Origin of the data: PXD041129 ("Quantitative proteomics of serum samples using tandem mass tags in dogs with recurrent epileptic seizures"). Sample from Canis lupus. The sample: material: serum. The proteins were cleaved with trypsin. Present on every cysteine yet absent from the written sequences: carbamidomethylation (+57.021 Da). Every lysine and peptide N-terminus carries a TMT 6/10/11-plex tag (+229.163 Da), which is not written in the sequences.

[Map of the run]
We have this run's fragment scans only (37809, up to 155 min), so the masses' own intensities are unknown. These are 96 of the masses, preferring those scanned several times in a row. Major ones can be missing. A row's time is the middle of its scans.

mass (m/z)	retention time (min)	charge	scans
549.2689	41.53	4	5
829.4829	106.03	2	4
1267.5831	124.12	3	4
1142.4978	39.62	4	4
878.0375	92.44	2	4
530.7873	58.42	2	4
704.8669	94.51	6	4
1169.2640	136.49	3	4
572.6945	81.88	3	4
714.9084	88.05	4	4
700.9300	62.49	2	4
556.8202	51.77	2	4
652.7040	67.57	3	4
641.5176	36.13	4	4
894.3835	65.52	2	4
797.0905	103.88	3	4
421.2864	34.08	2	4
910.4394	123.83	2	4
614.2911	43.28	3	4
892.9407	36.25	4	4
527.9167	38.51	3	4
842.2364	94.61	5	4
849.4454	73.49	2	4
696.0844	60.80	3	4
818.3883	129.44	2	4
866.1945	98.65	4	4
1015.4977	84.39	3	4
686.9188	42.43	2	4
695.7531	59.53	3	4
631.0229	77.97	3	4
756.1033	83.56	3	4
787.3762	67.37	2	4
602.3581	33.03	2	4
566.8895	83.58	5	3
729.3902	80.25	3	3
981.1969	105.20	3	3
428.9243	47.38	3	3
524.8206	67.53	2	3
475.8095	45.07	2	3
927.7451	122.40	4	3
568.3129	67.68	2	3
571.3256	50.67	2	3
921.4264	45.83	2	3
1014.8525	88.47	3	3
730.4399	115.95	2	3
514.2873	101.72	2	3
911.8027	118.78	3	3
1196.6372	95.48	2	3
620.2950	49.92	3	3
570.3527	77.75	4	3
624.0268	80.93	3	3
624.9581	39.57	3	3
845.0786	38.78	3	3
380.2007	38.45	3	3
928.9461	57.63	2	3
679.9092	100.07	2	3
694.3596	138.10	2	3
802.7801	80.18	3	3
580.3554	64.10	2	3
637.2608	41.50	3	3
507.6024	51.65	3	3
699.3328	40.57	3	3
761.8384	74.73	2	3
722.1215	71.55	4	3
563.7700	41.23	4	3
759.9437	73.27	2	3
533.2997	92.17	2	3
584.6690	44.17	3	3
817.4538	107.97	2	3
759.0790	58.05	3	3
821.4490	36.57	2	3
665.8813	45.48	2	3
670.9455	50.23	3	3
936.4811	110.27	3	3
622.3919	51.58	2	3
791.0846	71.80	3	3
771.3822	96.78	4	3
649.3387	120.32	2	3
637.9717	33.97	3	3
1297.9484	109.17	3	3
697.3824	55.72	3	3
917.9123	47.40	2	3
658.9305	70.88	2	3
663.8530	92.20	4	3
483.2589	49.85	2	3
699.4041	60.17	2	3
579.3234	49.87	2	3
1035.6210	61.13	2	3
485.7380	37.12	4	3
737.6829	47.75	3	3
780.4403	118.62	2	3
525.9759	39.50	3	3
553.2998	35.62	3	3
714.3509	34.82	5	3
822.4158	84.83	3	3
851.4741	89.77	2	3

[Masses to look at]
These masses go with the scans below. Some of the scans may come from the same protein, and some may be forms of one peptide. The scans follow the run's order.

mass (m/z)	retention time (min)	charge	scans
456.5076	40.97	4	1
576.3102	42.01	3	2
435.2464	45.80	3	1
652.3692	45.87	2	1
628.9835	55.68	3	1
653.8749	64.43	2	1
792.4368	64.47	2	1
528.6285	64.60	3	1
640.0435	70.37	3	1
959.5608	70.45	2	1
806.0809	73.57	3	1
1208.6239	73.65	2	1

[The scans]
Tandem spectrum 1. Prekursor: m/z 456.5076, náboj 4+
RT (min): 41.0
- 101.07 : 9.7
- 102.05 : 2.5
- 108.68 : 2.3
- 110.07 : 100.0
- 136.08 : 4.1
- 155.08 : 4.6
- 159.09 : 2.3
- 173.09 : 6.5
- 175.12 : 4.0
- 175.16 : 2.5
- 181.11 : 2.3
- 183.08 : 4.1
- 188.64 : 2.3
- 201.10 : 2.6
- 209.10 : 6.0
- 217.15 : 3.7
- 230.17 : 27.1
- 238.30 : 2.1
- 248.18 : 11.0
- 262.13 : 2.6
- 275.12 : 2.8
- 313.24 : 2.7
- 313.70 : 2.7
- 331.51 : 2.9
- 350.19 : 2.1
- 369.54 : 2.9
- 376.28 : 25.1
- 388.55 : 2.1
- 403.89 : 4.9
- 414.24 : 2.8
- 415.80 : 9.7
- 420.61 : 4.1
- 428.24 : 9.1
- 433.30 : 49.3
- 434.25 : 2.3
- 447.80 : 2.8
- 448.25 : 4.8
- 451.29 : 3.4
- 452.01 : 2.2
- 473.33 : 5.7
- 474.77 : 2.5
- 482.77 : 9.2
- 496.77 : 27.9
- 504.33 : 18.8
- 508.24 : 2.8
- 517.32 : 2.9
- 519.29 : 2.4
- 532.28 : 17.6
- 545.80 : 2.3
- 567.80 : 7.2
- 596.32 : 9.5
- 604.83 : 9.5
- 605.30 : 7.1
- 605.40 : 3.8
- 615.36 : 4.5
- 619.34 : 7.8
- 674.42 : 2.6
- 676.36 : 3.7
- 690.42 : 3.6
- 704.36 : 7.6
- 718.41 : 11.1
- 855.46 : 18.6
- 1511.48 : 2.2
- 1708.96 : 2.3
Interpretation: FGQGVHHAAGQAGK, probability 99%
Source protein: Suprabasin (SBSN, A0A8C0PM68)
Peak assignments:
m/z 101.07: Imm-Q
m/z 110.07: Imm-H
m/z 181.11: internal HA-CO
m/z 188.64: y1(2+)
m/z 209.10: internal HA
m/z 217.15: y2(2+)
m/z 230.17: whole tag
m/z 275.12: internal HH
m/z 331.51: b7(3+)
m/z 376.28: y1
m/z 428.24: b6(2+)
m/z 433.30: y2
m/z 496.77: b7(2+)
m/z 504.33: y3
m/z 532.28: b8(2+)
m/z 567.80: b9(2+)
m/z 596.32: b10(2+)
m/z 615.36: y4-NH3
m/z 619.34: b4
m/z 690.42: a5
m/z 718.41: b5
m/z 855.46: b6

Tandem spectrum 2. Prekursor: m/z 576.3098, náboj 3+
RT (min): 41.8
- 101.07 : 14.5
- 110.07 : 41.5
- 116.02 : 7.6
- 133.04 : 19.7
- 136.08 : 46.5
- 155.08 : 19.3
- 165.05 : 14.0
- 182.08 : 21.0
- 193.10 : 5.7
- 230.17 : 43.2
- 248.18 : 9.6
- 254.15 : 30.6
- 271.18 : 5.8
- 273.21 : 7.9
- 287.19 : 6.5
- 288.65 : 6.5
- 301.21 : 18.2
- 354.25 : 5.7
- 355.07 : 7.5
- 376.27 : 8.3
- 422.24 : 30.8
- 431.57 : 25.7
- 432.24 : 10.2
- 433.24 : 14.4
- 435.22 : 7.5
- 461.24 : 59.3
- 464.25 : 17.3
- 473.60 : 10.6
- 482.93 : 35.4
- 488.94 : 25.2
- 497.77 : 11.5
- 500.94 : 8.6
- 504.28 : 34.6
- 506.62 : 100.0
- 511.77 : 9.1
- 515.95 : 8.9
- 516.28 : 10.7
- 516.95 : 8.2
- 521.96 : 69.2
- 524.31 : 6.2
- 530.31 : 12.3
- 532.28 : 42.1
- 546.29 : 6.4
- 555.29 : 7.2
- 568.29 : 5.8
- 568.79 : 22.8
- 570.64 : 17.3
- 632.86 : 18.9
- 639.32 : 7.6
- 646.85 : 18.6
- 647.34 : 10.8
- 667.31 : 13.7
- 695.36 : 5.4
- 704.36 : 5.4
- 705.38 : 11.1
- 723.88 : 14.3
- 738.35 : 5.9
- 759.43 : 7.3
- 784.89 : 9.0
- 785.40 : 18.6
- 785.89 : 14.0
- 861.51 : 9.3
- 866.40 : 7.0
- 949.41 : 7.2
Interpretation: no peptide assigned

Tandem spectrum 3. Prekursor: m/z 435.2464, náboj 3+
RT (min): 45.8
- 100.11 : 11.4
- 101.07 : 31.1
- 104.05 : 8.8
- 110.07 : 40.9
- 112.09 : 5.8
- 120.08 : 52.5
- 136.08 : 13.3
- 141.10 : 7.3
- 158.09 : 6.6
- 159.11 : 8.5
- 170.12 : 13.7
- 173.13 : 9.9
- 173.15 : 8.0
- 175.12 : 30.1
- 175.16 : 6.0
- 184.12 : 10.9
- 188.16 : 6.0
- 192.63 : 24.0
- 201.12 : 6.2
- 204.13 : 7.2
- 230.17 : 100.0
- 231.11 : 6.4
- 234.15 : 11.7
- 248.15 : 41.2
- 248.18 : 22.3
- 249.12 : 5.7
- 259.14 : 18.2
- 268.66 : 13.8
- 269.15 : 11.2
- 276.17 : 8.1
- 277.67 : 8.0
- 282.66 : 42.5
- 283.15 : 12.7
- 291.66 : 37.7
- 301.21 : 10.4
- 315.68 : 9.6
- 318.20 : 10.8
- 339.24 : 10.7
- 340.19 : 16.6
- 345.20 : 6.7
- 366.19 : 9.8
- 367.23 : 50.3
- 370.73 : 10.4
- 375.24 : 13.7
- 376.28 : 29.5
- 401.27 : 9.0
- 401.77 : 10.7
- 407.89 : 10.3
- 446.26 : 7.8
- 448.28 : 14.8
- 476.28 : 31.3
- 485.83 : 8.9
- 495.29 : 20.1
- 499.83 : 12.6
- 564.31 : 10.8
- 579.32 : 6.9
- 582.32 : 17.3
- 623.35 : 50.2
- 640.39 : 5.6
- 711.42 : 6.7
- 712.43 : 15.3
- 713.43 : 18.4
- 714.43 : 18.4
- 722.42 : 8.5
Interpretation: HQSVFTVTR, probability 90%
Source protein: Adiponectin B (C1QC, A0A3B0ITT8)
Peak assignments:
m/z 101.07: Imm-Q
m/z 110.07: Imm-H
m/z 112.09: Imm-R-NH3
m/z 120.08: Imm-F
m/z 158.09: y1-NH3
m/z 173.13: internal TV-CO
m/z 175.12: y1
m/z 184.12: b1(2+)
m/z 201.12: internal TV
m/z 230.17: whole tag
m/z 231.11: internal FT-H2O
m/z 248.15: b2(2+)
m/z 249.12: internal FT
m/z 259.14: y2-NH3
m/z 276.17: y2
m/z 282.66: b3-H2O(2+)
m/z 283.15: b3-NH3(2+)
m/z 291.66: b3(2+)
m/z 339.24: a1
m/z 367.23: b1
m/z 375.24: y3
m/z 476.28: y4
m/z 495.29: b2
m/z 564.31: b3-H2O
m/z 582.32: b3
m/z 623.35: y5
m/z 722.42: y6

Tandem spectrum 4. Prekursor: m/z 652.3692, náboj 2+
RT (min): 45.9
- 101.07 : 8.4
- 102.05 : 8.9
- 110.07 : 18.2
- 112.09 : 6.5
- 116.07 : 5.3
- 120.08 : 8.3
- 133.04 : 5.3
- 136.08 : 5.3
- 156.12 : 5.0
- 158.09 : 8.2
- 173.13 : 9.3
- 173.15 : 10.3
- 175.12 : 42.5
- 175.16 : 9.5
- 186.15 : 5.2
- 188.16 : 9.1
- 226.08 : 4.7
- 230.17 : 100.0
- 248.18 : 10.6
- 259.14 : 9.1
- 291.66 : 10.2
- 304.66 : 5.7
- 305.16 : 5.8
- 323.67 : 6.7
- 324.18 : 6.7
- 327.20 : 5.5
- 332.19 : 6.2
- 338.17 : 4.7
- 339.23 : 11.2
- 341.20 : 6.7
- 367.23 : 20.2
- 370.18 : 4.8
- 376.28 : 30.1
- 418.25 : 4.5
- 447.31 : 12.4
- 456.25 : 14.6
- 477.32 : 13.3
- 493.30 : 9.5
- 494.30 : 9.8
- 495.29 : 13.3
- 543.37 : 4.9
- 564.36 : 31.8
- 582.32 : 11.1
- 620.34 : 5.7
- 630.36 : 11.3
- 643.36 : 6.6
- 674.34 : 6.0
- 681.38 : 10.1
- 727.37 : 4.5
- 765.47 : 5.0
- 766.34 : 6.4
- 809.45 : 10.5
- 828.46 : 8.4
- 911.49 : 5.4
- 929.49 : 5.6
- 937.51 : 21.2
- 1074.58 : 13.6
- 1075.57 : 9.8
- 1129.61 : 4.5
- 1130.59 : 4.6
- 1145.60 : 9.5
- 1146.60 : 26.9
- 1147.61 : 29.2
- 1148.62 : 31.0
The same neutral mass as scan 3, in a different charge state and at about the same time. Recurring here: that scan's b1, b2, b3 and y1.
Interpretation: HQSVFTVTR, probability 99%
Source protein: Adiponectin B (C1QC, A0A3B0ITT8)
Peak assignments:
m/z 101.07: Imm-Q
m/z 110.07: Imm-H
m/z 112.09: Imm-R-NH3
m/z 120.08: Imm-F
m/z 158.09: y1-NH3
m/z 175.12: y1
m/z 230.17: whole tag
m/z 259.14: y2-NH3
m/z 332.19: b4-H2O(2+)
m/z 339.23: a1
m/z 341.20: b4(2+)
m/z 367.23: b1
m/z 456.25: b6-H2O(2+)
m/z 495.29: b2
m/z 582.32: b3
m/z 643.36: parent-H2O(2+)
m/z 681.38: b4
m/z 809.45: y7
m/z 828.46: b5
m/z 911.49: b6-H2O
m/z 929.49: b6
m/z 937.51: y8
m/z 1129.61: b8

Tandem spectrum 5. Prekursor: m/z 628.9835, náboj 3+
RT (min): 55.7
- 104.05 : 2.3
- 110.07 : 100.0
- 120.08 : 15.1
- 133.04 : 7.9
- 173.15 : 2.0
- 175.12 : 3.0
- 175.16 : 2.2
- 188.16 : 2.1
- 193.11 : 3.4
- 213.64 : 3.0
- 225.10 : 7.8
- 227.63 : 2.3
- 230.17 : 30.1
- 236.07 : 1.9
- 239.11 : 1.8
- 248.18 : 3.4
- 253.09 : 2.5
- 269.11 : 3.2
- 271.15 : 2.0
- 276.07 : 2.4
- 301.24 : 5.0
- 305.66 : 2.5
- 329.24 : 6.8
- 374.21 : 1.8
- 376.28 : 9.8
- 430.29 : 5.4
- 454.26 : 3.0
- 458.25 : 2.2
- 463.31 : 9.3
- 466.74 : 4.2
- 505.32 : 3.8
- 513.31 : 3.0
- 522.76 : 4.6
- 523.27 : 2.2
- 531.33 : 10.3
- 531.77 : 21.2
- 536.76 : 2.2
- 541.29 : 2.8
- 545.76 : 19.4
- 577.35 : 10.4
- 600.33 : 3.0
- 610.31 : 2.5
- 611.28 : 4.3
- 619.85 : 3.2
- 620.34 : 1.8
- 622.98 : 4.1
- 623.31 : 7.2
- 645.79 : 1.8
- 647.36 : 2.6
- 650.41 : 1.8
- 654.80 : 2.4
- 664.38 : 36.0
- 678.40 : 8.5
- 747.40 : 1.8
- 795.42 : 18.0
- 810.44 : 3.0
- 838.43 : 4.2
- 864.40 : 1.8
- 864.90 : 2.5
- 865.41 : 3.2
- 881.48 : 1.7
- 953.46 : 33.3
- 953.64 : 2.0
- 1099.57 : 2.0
Interpretation: VTTFCDHMSNSK, probability 99%
Source protein: Adiponectin B (C1QC, A0A3B0ITT8)
Peak assignments:
m/z 104.05: Imm-M
m/z 110.07: Imm-H
m/z 120.08: Imm-F
m/z 133.04: Imm-C(cam)
m/z 225.10: internal DH-CO
m/z 230.17: whole tag
m/z 253.09: internal DH
m/z 269.11: internal HM
m/z 276.07: internal CD
m/z 301.24: a1
m/z 329.24: b1
m/z 376.28: y1
m/z 430.29: b2
m/z 463.31: y2
m/z 466.74: y6(2+)
m/z 531.33: b3
m/z 536.76: b7-H2O(2+)
m/z 545.76: b7(2+)
m/z 577.35: y3
m/z 611.28: b8(2+)
m/z 622.98: parent-H2O(3+)
m/z 623.31: parent-NH3(3+)
m/z 645.79: b9-H2O(2+)
m/z 647.36: y4-NH3
m/z 650.41: a4
m/z 654.80: b9(2+)
m/z 664.38: y4
m/z 678.40: b4
m/z 795.42: y5
m/z 810.44: a5
m/z 838.43: b5
m/z 953.46: b6

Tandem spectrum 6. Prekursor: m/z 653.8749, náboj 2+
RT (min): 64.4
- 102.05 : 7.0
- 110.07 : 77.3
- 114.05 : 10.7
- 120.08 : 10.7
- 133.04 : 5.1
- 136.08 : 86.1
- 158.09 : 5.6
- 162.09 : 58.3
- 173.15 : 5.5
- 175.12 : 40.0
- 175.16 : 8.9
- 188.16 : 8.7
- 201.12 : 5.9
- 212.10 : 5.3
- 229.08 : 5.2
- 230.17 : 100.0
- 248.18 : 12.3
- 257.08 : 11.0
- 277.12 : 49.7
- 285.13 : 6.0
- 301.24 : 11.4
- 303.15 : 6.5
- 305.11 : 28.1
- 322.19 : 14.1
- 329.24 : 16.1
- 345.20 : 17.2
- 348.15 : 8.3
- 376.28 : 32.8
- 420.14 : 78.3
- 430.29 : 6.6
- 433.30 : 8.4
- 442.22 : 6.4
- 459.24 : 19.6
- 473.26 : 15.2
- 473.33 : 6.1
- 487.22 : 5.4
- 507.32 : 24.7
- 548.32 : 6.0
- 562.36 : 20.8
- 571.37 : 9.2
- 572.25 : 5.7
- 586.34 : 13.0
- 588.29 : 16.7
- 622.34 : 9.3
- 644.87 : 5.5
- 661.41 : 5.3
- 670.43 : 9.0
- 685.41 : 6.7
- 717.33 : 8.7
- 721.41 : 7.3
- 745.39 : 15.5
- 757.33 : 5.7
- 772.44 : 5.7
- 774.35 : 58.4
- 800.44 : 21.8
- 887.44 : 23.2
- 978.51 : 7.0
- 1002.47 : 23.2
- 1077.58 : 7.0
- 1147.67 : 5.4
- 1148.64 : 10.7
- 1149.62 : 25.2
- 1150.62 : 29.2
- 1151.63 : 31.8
Interpretation: DQLVDMK, probability 85%
Source protein: Fibrinogen alpha chain (FGA, A0A8I3NBI4)
Peak assignments:
m/z 230.17: whole tag
m/z 345.20: b1
m/z 376.28: y1
m/z 473.26: b2
m/z 507.32: y2
m/z 586.34: b3
m/z 622.34: y3
m/z 644.87: parent-H2O(2+)
m/z 685.41: b4
m/z 721.41: y4
m/z 772.44: a5
m/z 800.44: b5

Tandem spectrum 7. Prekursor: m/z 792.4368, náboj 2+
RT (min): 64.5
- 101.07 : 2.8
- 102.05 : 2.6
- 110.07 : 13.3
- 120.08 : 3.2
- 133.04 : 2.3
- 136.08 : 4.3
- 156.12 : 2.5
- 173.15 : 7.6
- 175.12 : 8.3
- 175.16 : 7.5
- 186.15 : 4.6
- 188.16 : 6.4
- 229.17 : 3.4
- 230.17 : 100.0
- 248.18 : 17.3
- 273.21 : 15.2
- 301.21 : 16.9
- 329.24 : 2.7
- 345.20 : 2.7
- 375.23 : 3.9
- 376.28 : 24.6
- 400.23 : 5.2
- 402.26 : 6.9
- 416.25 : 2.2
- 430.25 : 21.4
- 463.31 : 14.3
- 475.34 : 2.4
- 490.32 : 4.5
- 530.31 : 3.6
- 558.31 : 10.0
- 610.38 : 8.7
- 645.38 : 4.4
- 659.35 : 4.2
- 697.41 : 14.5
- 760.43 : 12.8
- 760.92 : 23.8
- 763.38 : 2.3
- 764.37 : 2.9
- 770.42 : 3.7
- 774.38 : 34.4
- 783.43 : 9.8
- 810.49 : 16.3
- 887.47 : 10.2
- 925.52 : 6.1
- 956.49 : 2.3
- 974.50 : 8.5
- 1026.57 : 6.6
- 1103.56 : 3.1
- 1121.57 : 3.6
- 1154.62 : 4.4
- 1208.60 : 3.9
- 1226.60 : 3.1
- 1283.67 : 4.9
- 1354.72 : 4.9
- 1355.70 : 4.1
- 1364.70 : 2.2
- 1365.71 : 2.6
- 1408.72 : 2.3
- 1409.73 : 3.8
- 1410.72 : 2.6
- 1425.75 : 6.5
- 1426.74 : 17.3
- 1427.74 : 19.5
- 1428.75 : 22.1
Interpretation: AEQTDLSFSK, probability 99%
Source protein: Beta-2-microglobulin (B2M, A0A8C0TD81)
Peak assignments:
m/z 101.07: Imm-Q
m/z 102.05: Imm-E
m/z 120.08: Imm-F
m/z 230.17: whole tag
m/z 273.21: a1
m/z 301.21: b1
m/z 376.28: y1
m/z 402.26: a2
m/z 430.25: b2
m/z 463.31: y2
m/z 530.31: a3
m/z 558.31: b3
m/z 610.38: y3
m/z 659.35: b4
m/z 697.41: y4
m/z 774.38: b5
m/z 783.43: parent-H2O(2+)
m/z 810.49: y5
m/z 887.47: b6
m/z 925.52: y6
m/z 956.49: b7-H2O
m/z 974.50: b7
m/z 1026.57: y7
m/z 1103.56: b8-H2O
m/z 1121.57: b8
m/z 1154.62: y8
m/z 1208.60: b9
m/z 1283.67: y9

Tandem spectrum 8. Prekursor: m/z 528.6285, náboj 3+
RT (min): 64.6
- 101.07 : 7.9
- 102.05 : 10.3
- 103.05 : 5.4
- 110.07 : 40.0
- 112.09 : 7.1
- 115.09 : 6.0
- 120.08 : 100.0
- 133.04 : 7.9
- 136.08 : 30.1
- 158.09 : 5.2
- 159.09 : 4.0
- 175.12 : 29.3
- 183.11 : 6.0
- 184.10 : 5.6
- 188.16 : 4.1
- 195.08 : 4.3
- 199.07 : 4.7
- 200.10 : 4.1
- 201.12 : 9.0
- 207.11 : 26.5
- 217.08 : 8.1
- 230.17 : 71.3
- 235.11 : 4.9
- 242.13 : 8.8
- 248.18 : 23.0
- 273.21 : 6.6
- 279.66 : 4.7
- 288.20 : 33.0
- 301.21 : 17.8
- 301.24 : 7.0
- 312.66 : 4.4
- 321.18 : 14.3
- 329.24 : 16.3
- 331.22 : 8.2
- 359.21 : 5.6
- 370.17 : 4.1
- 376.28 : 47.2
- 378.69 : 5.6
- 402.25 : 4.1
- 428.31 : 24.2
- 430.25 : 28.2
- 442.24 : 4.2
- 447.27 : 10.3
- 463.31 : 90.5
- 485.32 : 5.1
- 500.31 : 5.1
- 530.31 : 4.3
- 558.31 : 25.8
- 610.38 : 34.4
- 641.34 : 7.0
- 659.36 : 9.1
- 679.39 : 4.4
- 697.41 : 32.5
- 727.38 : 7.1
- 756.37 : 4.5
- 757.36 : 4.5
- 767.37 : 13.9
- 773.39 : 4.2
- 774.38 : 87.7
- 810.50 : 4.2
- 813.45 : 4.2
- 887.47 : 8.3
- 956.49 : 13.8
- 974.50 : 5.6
The same neutral mass as scan 7, at another charge and at about the same time. Recurring here: scan 7's b4, b5, b6, b7, y1, y2, y3 and y4.
Interpretation: AEQTDLSFSK, probability 99%
Source protein: Beta-2-microglobulin (B2M, A0A8C0TD81)
Peak assignments:
m/z 101.07: Imm-Q
m/z 102.05: Imm-E
m/z 120.08: Imm-F
m/z 183.11: internal LS-H2O
m/z 199.07: internal TD-H2O
m/z 201.12: internal LS
m/z 207.11: internal SF-CO
m/z 217.08: internal TD
m/z 230.17: whole tag
m/z 235.11: internal SF
m/z 273.21: a1
m/z 301.21: b1
m/z 376.28: y1
m/z 402.25: a2
m/z 430.25: b2
m/z 463.31: y2
m/z 530.31: a3
m/z 558.31: b3
m/z 610.38: y3
m/z 641.34: b4-H2O
m/z 659.36: b4
m/z 679.39: y4-H2O
m/z 697.41: y4
m/z 756.37: b5-H2O
m/z 757.36: b5-NH3
m/z 774.38: b5
m/z 887.47: b6
m/z 956.49: b7-H2O
m/z 974.50: b7

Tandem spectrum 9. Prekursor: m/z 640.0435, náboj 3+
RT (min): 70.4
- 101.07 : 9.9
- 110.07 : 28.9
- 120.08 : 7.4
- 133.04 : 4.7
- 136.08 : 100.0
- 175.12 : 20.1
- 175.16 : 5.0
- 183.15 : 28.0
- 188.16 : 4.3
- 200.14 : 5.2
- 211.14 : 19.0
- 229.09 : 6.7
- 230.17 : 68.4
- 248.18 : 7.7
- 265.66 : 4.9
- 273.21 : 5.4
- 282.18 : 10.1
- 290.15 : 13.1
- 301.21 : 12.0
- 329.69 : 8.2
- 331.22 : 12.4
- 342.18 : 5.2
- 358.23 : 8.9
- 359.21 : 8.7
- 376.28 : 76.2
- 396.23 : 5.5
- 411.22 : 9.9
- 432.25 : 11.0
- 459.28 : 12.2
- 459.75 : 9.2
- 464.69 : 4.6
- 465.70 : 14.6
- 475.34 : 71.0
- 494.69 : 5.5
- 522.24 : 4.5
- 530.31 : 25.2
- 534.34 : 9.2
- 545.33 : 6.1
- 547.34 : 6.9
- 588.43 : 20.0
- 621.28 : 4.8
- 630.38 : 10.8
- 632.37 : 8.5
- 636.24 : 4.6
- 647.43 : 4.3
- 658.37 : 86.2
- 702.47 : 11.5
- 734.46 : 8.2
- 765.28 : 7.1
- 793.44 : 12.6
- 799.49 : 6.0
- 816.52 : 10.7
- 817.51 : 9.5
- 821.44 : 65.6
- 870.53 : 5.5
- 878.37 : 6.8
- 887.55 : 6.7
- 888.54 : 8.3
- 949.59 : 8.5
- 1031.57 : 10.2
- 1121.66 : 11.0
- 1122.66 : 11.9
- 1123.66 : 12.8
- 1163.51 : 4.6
Interpretation: QTAQYPLANNLVK, probability 99%
Source protein: Adiponectin B (C1QC, A0A3B0ITT8)
Peak assignments:
m/z 101.07: Imm-Q
m/z 136.08: Imm-Y
m/z 183.15: internal PL-CO
m/z 211.14: internal PL
m/z 229.09: internal NN
m/z 230.17: whole tag
m/z 282.18: internal PLA
m/z 342.18: internal NNL
m/z 358.23: b1
m/z 376.28: y1
m/z 396.23: internal PLAN
m/z 459.28: b2
m/z 475.34: y2
m/z 530.31: b3
m/z 588.43: y3
m/z 630.38: a4
m/z 658.37: b4
m/z 702.47: y4
m/z 793.44: a5
m/z 799.49: y5-NH3
m/z 816.52: y5
m/z 821.44: b5
m/z 870.53: y6-NH3
m/z 887.55: y6
m/z 1031.57: b7

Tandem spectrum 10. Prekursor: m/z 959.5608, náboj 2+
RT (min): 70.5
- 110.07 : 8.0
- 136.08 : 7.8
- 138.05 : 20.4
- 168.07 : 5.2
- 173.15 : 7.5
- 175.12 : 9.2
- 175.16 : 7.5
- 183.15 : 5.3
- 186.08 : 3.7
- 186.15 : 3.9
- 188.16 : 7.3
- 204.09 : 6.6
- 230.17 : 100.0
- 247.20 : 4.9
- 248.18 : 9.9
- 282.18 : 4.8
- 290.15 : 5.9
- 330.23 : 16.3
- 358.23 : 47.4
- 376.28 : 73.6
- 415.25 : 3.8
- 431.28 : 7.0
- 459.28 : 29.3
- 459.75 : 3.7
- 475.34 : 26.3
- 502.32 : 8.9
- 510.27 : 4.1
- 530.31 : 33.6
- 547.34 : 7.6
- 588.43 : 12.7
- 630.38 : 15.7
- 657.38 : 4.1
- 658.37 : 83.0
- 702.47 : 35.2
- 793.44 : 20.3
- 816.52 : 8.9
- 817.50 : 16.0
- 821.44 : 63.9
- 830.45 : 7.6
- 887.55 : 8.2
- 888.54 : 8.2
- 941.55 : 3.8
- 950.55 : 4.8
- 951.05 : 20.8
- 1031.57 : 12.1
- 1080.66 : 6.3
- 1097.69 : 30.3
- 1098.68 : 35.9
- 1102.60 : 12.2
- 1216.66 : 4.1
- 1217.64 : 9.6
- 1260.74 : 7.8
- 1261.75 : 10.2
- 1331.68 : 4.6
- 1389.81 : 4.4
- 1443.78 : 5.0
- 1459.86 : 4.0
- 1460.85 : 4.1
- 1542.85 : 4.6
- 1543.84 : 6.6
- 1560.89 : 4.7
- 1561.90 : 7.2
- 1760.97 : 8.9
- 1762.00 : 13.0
Same neutral mass as scan 9, at another charge and at about the same time. Shared peaks include that scan's b5, b7, y1, y2, y3, y4, y5 and y6.
Interpretation: QTAQYPLANNLVK, probability 99%
Source protein: Adiponectin B (C1QC, A0A3B0ITT8)
Peak assignments:
m/z 136.08: Imm-Y
m/z 230.17: whole tag
m/z 282.18: internal PLA
m/z 330.23: a1
m/z 358.23: b1
m/z 376.28: y1
m/z 431.28: a2
m/z 459.28: b2
m/z 475.34: y2
m/z 502.32: a3
m/z 510.27: internal PLANN
m/z 530.31: b3
m/z 588.43: y3
m/z 630.38: a4
m/z 658.37: b4
m/z 702.47: y4
m/z 793.44: a5
m/z 816.52: y5
m/z 821.44: b5
m/z 887.55: y6
m/z 950.55: parent-H2O(2+)
m/z 951.05: parent-NH3(2+)
m/z 1031.57: b7
m/z 1080.66: y8-NH3
m/z 1097.69: y8
m/z 1098.68: y8 13C
m/z 1102.60: b8
m/z 1216.66: b9
m/z 1443.78: b11
m/z 1459.86: y11
m/z 1542.85: b12
m/z 1543.84: b12 13C
m/z 1560.89: y12
m/z 1561.90: y12 13C

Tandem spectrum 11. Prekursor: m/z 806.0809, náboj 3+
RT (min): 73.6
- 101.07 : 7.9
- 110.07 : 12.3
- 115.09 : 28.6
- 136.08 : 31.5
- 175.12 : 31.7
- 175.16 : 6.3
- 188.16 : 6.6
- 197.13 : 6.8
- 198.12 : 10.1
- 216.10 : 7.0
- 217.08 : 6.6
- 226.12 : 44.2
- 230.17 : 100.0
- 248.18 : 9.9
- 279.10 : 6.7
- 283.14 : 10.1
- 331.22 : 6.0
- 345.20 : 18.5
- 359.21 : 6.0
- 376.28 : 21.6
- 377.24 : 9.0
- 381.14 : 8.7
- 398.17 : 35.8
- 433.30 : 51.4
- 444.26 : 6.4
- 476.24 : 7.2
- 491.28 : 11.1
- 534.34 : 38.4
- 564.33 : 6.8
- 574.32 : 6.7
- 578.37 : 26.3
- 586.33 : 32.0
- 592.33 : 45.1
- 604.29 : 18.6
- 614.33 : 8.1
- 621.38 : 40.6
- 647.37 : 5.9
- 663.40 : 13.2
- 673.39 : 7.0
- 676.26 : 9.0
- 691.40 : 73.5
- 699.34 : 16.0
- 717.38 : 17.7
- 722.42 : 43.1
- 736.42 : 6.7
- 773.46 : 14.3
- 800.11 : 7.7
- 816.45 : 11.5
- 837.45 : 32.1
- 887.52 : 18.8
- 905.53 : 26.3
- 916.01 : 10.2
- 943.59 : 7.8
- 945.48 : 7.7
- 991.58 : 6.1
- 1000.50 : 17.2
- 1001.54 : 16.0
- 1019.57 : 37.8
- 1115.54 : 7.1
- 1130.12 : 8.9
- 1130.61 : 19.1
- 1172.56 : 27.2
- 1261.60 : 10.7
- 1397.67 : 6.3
Interpretation: FNTVITNPQGDYDTSTGK, probability 90%
Source protein: Adiponectin B (C1QC, A0A3B0ITT8)
Peak assignments:
m/z 101.07: Imm-Q
m/z 136.08: Imm-Y
m/z 198.12: internal PQ-CO
m/z 216.10: internal NT
m/z 217.08: internal DT
m/z 226.12: internal PQ
m/z 230.17: whole tag
m/z 279.10: internal DY
m/z 283.14: internal PQG
m/z 376.28: y1
m/z 377.24: b1
m/z 398.17: internal PQGD
m/z 433.30: y2
m/z 491.28: b2
m/z 534.34: y3
m/z 564.33: a3
m/z 574.32: b3-H2O
m/z 592.33: b3
m/z 621.38: y4
m/z 663.40: a4
m/z 673.39: b4-H2O
m/z 676.26: internal PQGDYD
m/z 691.40: b4
m/z 699.34: y11(2+)
m/z 722.42: y5
m/z 837.45: y6
m/z 887.52: b6-H2O
m/z 905.53: b6
m/z 991.58: a7
m/z 1019.57: b7
m/z 1115.54: y8
m/z 1172.56: y9
m/z 1397.67: y11

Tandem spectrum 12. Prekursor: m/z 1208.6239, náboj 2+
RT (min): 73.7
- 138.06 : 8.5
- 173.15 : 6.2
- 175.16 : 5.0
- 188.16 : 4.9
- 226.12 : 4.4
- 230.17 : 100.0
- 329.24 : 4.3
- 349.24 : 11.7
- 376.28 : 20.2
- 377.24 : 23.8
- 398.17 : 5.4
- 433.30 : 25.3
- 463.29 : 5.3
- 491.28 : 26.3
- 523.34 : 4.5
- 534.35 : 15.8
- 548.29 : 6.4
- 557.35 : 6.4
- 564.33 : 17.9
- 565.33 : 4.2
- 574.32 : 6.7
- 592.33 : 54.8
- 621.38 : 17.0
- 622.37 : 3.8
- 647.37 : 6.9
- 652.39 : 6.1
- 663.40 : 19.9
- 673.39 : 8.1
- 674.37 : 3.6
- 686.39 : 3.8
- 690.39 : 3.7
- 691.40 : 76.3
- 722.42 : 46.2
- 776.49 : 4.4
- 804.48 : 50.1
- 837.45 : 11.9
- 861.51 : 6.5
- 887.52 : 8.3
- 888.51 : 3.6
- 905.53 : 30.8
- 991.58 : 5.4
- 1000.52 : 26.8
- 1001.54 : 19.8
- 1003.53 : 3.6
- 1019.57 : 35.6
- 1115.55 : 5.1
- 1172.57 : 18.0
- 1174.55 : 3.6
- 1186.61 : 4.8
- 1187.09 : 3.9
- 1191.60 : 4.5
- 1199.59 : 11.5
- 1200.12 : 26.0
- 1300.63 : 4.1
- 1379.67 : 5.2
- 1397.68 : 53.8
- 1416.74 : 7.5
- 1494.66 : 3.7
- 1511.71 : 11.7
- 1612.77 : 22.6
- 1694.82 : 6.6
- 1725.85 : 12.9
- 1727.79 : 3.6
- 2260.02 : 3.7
Same neutral mass as scan 11, at another charge and at about the same time. Shared peaks include that scan's y2, y3, y4, y5, y6, y8, y9 and y11.
Interpretation: FNTVITNPQGDYDTSTGK, probability 99%
Source protein: Adiponectin B (C1QC, A0A3B0ITT8)
Peak assignments:
m/z 226.12: internal PQ
m/z 230.17: whole tag
m/z 349.24: a1
m/z 376.28: y1
m/z 377.24: b1
m/z 398.17: internal PQGD
m/z 433.30: y2
m/z 463.29: a2
m/z 491.28: b2
m/z 534.35: y3
m/z 564.33: a3
m/z 574.32: b3-H2O
m/z 592.33: b3
m/z 621.38: y4
m/z 663.40: a4
m/z 673.39: b4-H2O
m/z 674.37: b4-NH3
m/z 691.40: b4
m/z 722.42: y5
m/z 776.49: a5
m/z 804.48: b5
m/z 837.45: y6
m/z 887.52: b6-H2O
m/z 888.51: b6-NH3
m/z 905.53: b6
m/z 991.58: a7
m/z 1000.52: y7
m/z 1019.57: b7
m/z 1115.55: y8
m/z 1172.57: y9
m/z 1200.12: parent-NH3(2+)
m/z 1379.67: y11-H2O
m/z 1397.68: y11
m/z 1416.74: b11
m/z 1511.71: y12
m/z 1612.77: y13
m/z 1694.82: b13
m/z 1725.85: y14

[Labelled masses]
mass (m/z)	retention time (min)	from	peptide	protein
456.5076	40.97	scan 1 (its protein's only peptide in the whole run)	FGQGVHHAAGQAGK	SBSN (rests on one peptide)
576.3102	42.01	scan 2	unknown	-
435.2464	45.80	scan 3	HQSVFTVTR	C1QC
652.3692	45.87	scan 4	HQSVFTVTR	C1QC
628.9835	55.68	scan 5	VTTFCDHMSNSK	C1QC
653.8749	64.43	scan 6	DQLVDMK	FGA
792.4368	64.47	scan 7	AEQTDLSFSK	B2M
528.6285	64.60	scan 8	AEQTDLSFSK	B2M
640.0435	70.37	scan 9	QTAQYPLANNLVK	C1QC
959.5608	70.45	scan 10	QTAQYPLANNLVK	C1QC
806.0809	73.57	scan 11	FNTVITNPQGDYDTSTGK	C1QC
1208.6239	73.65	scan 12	FNTVITNPQGDYDTSTGK	C1QC

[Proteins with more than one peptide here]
- Scans 3, 4, 5, 9, 10, 11 and 12: 4 peptides of Adiponectin B (C1QC, A0A3B0ITT8). These scans cover residues 118-157 and 189-200 of its 245 residues.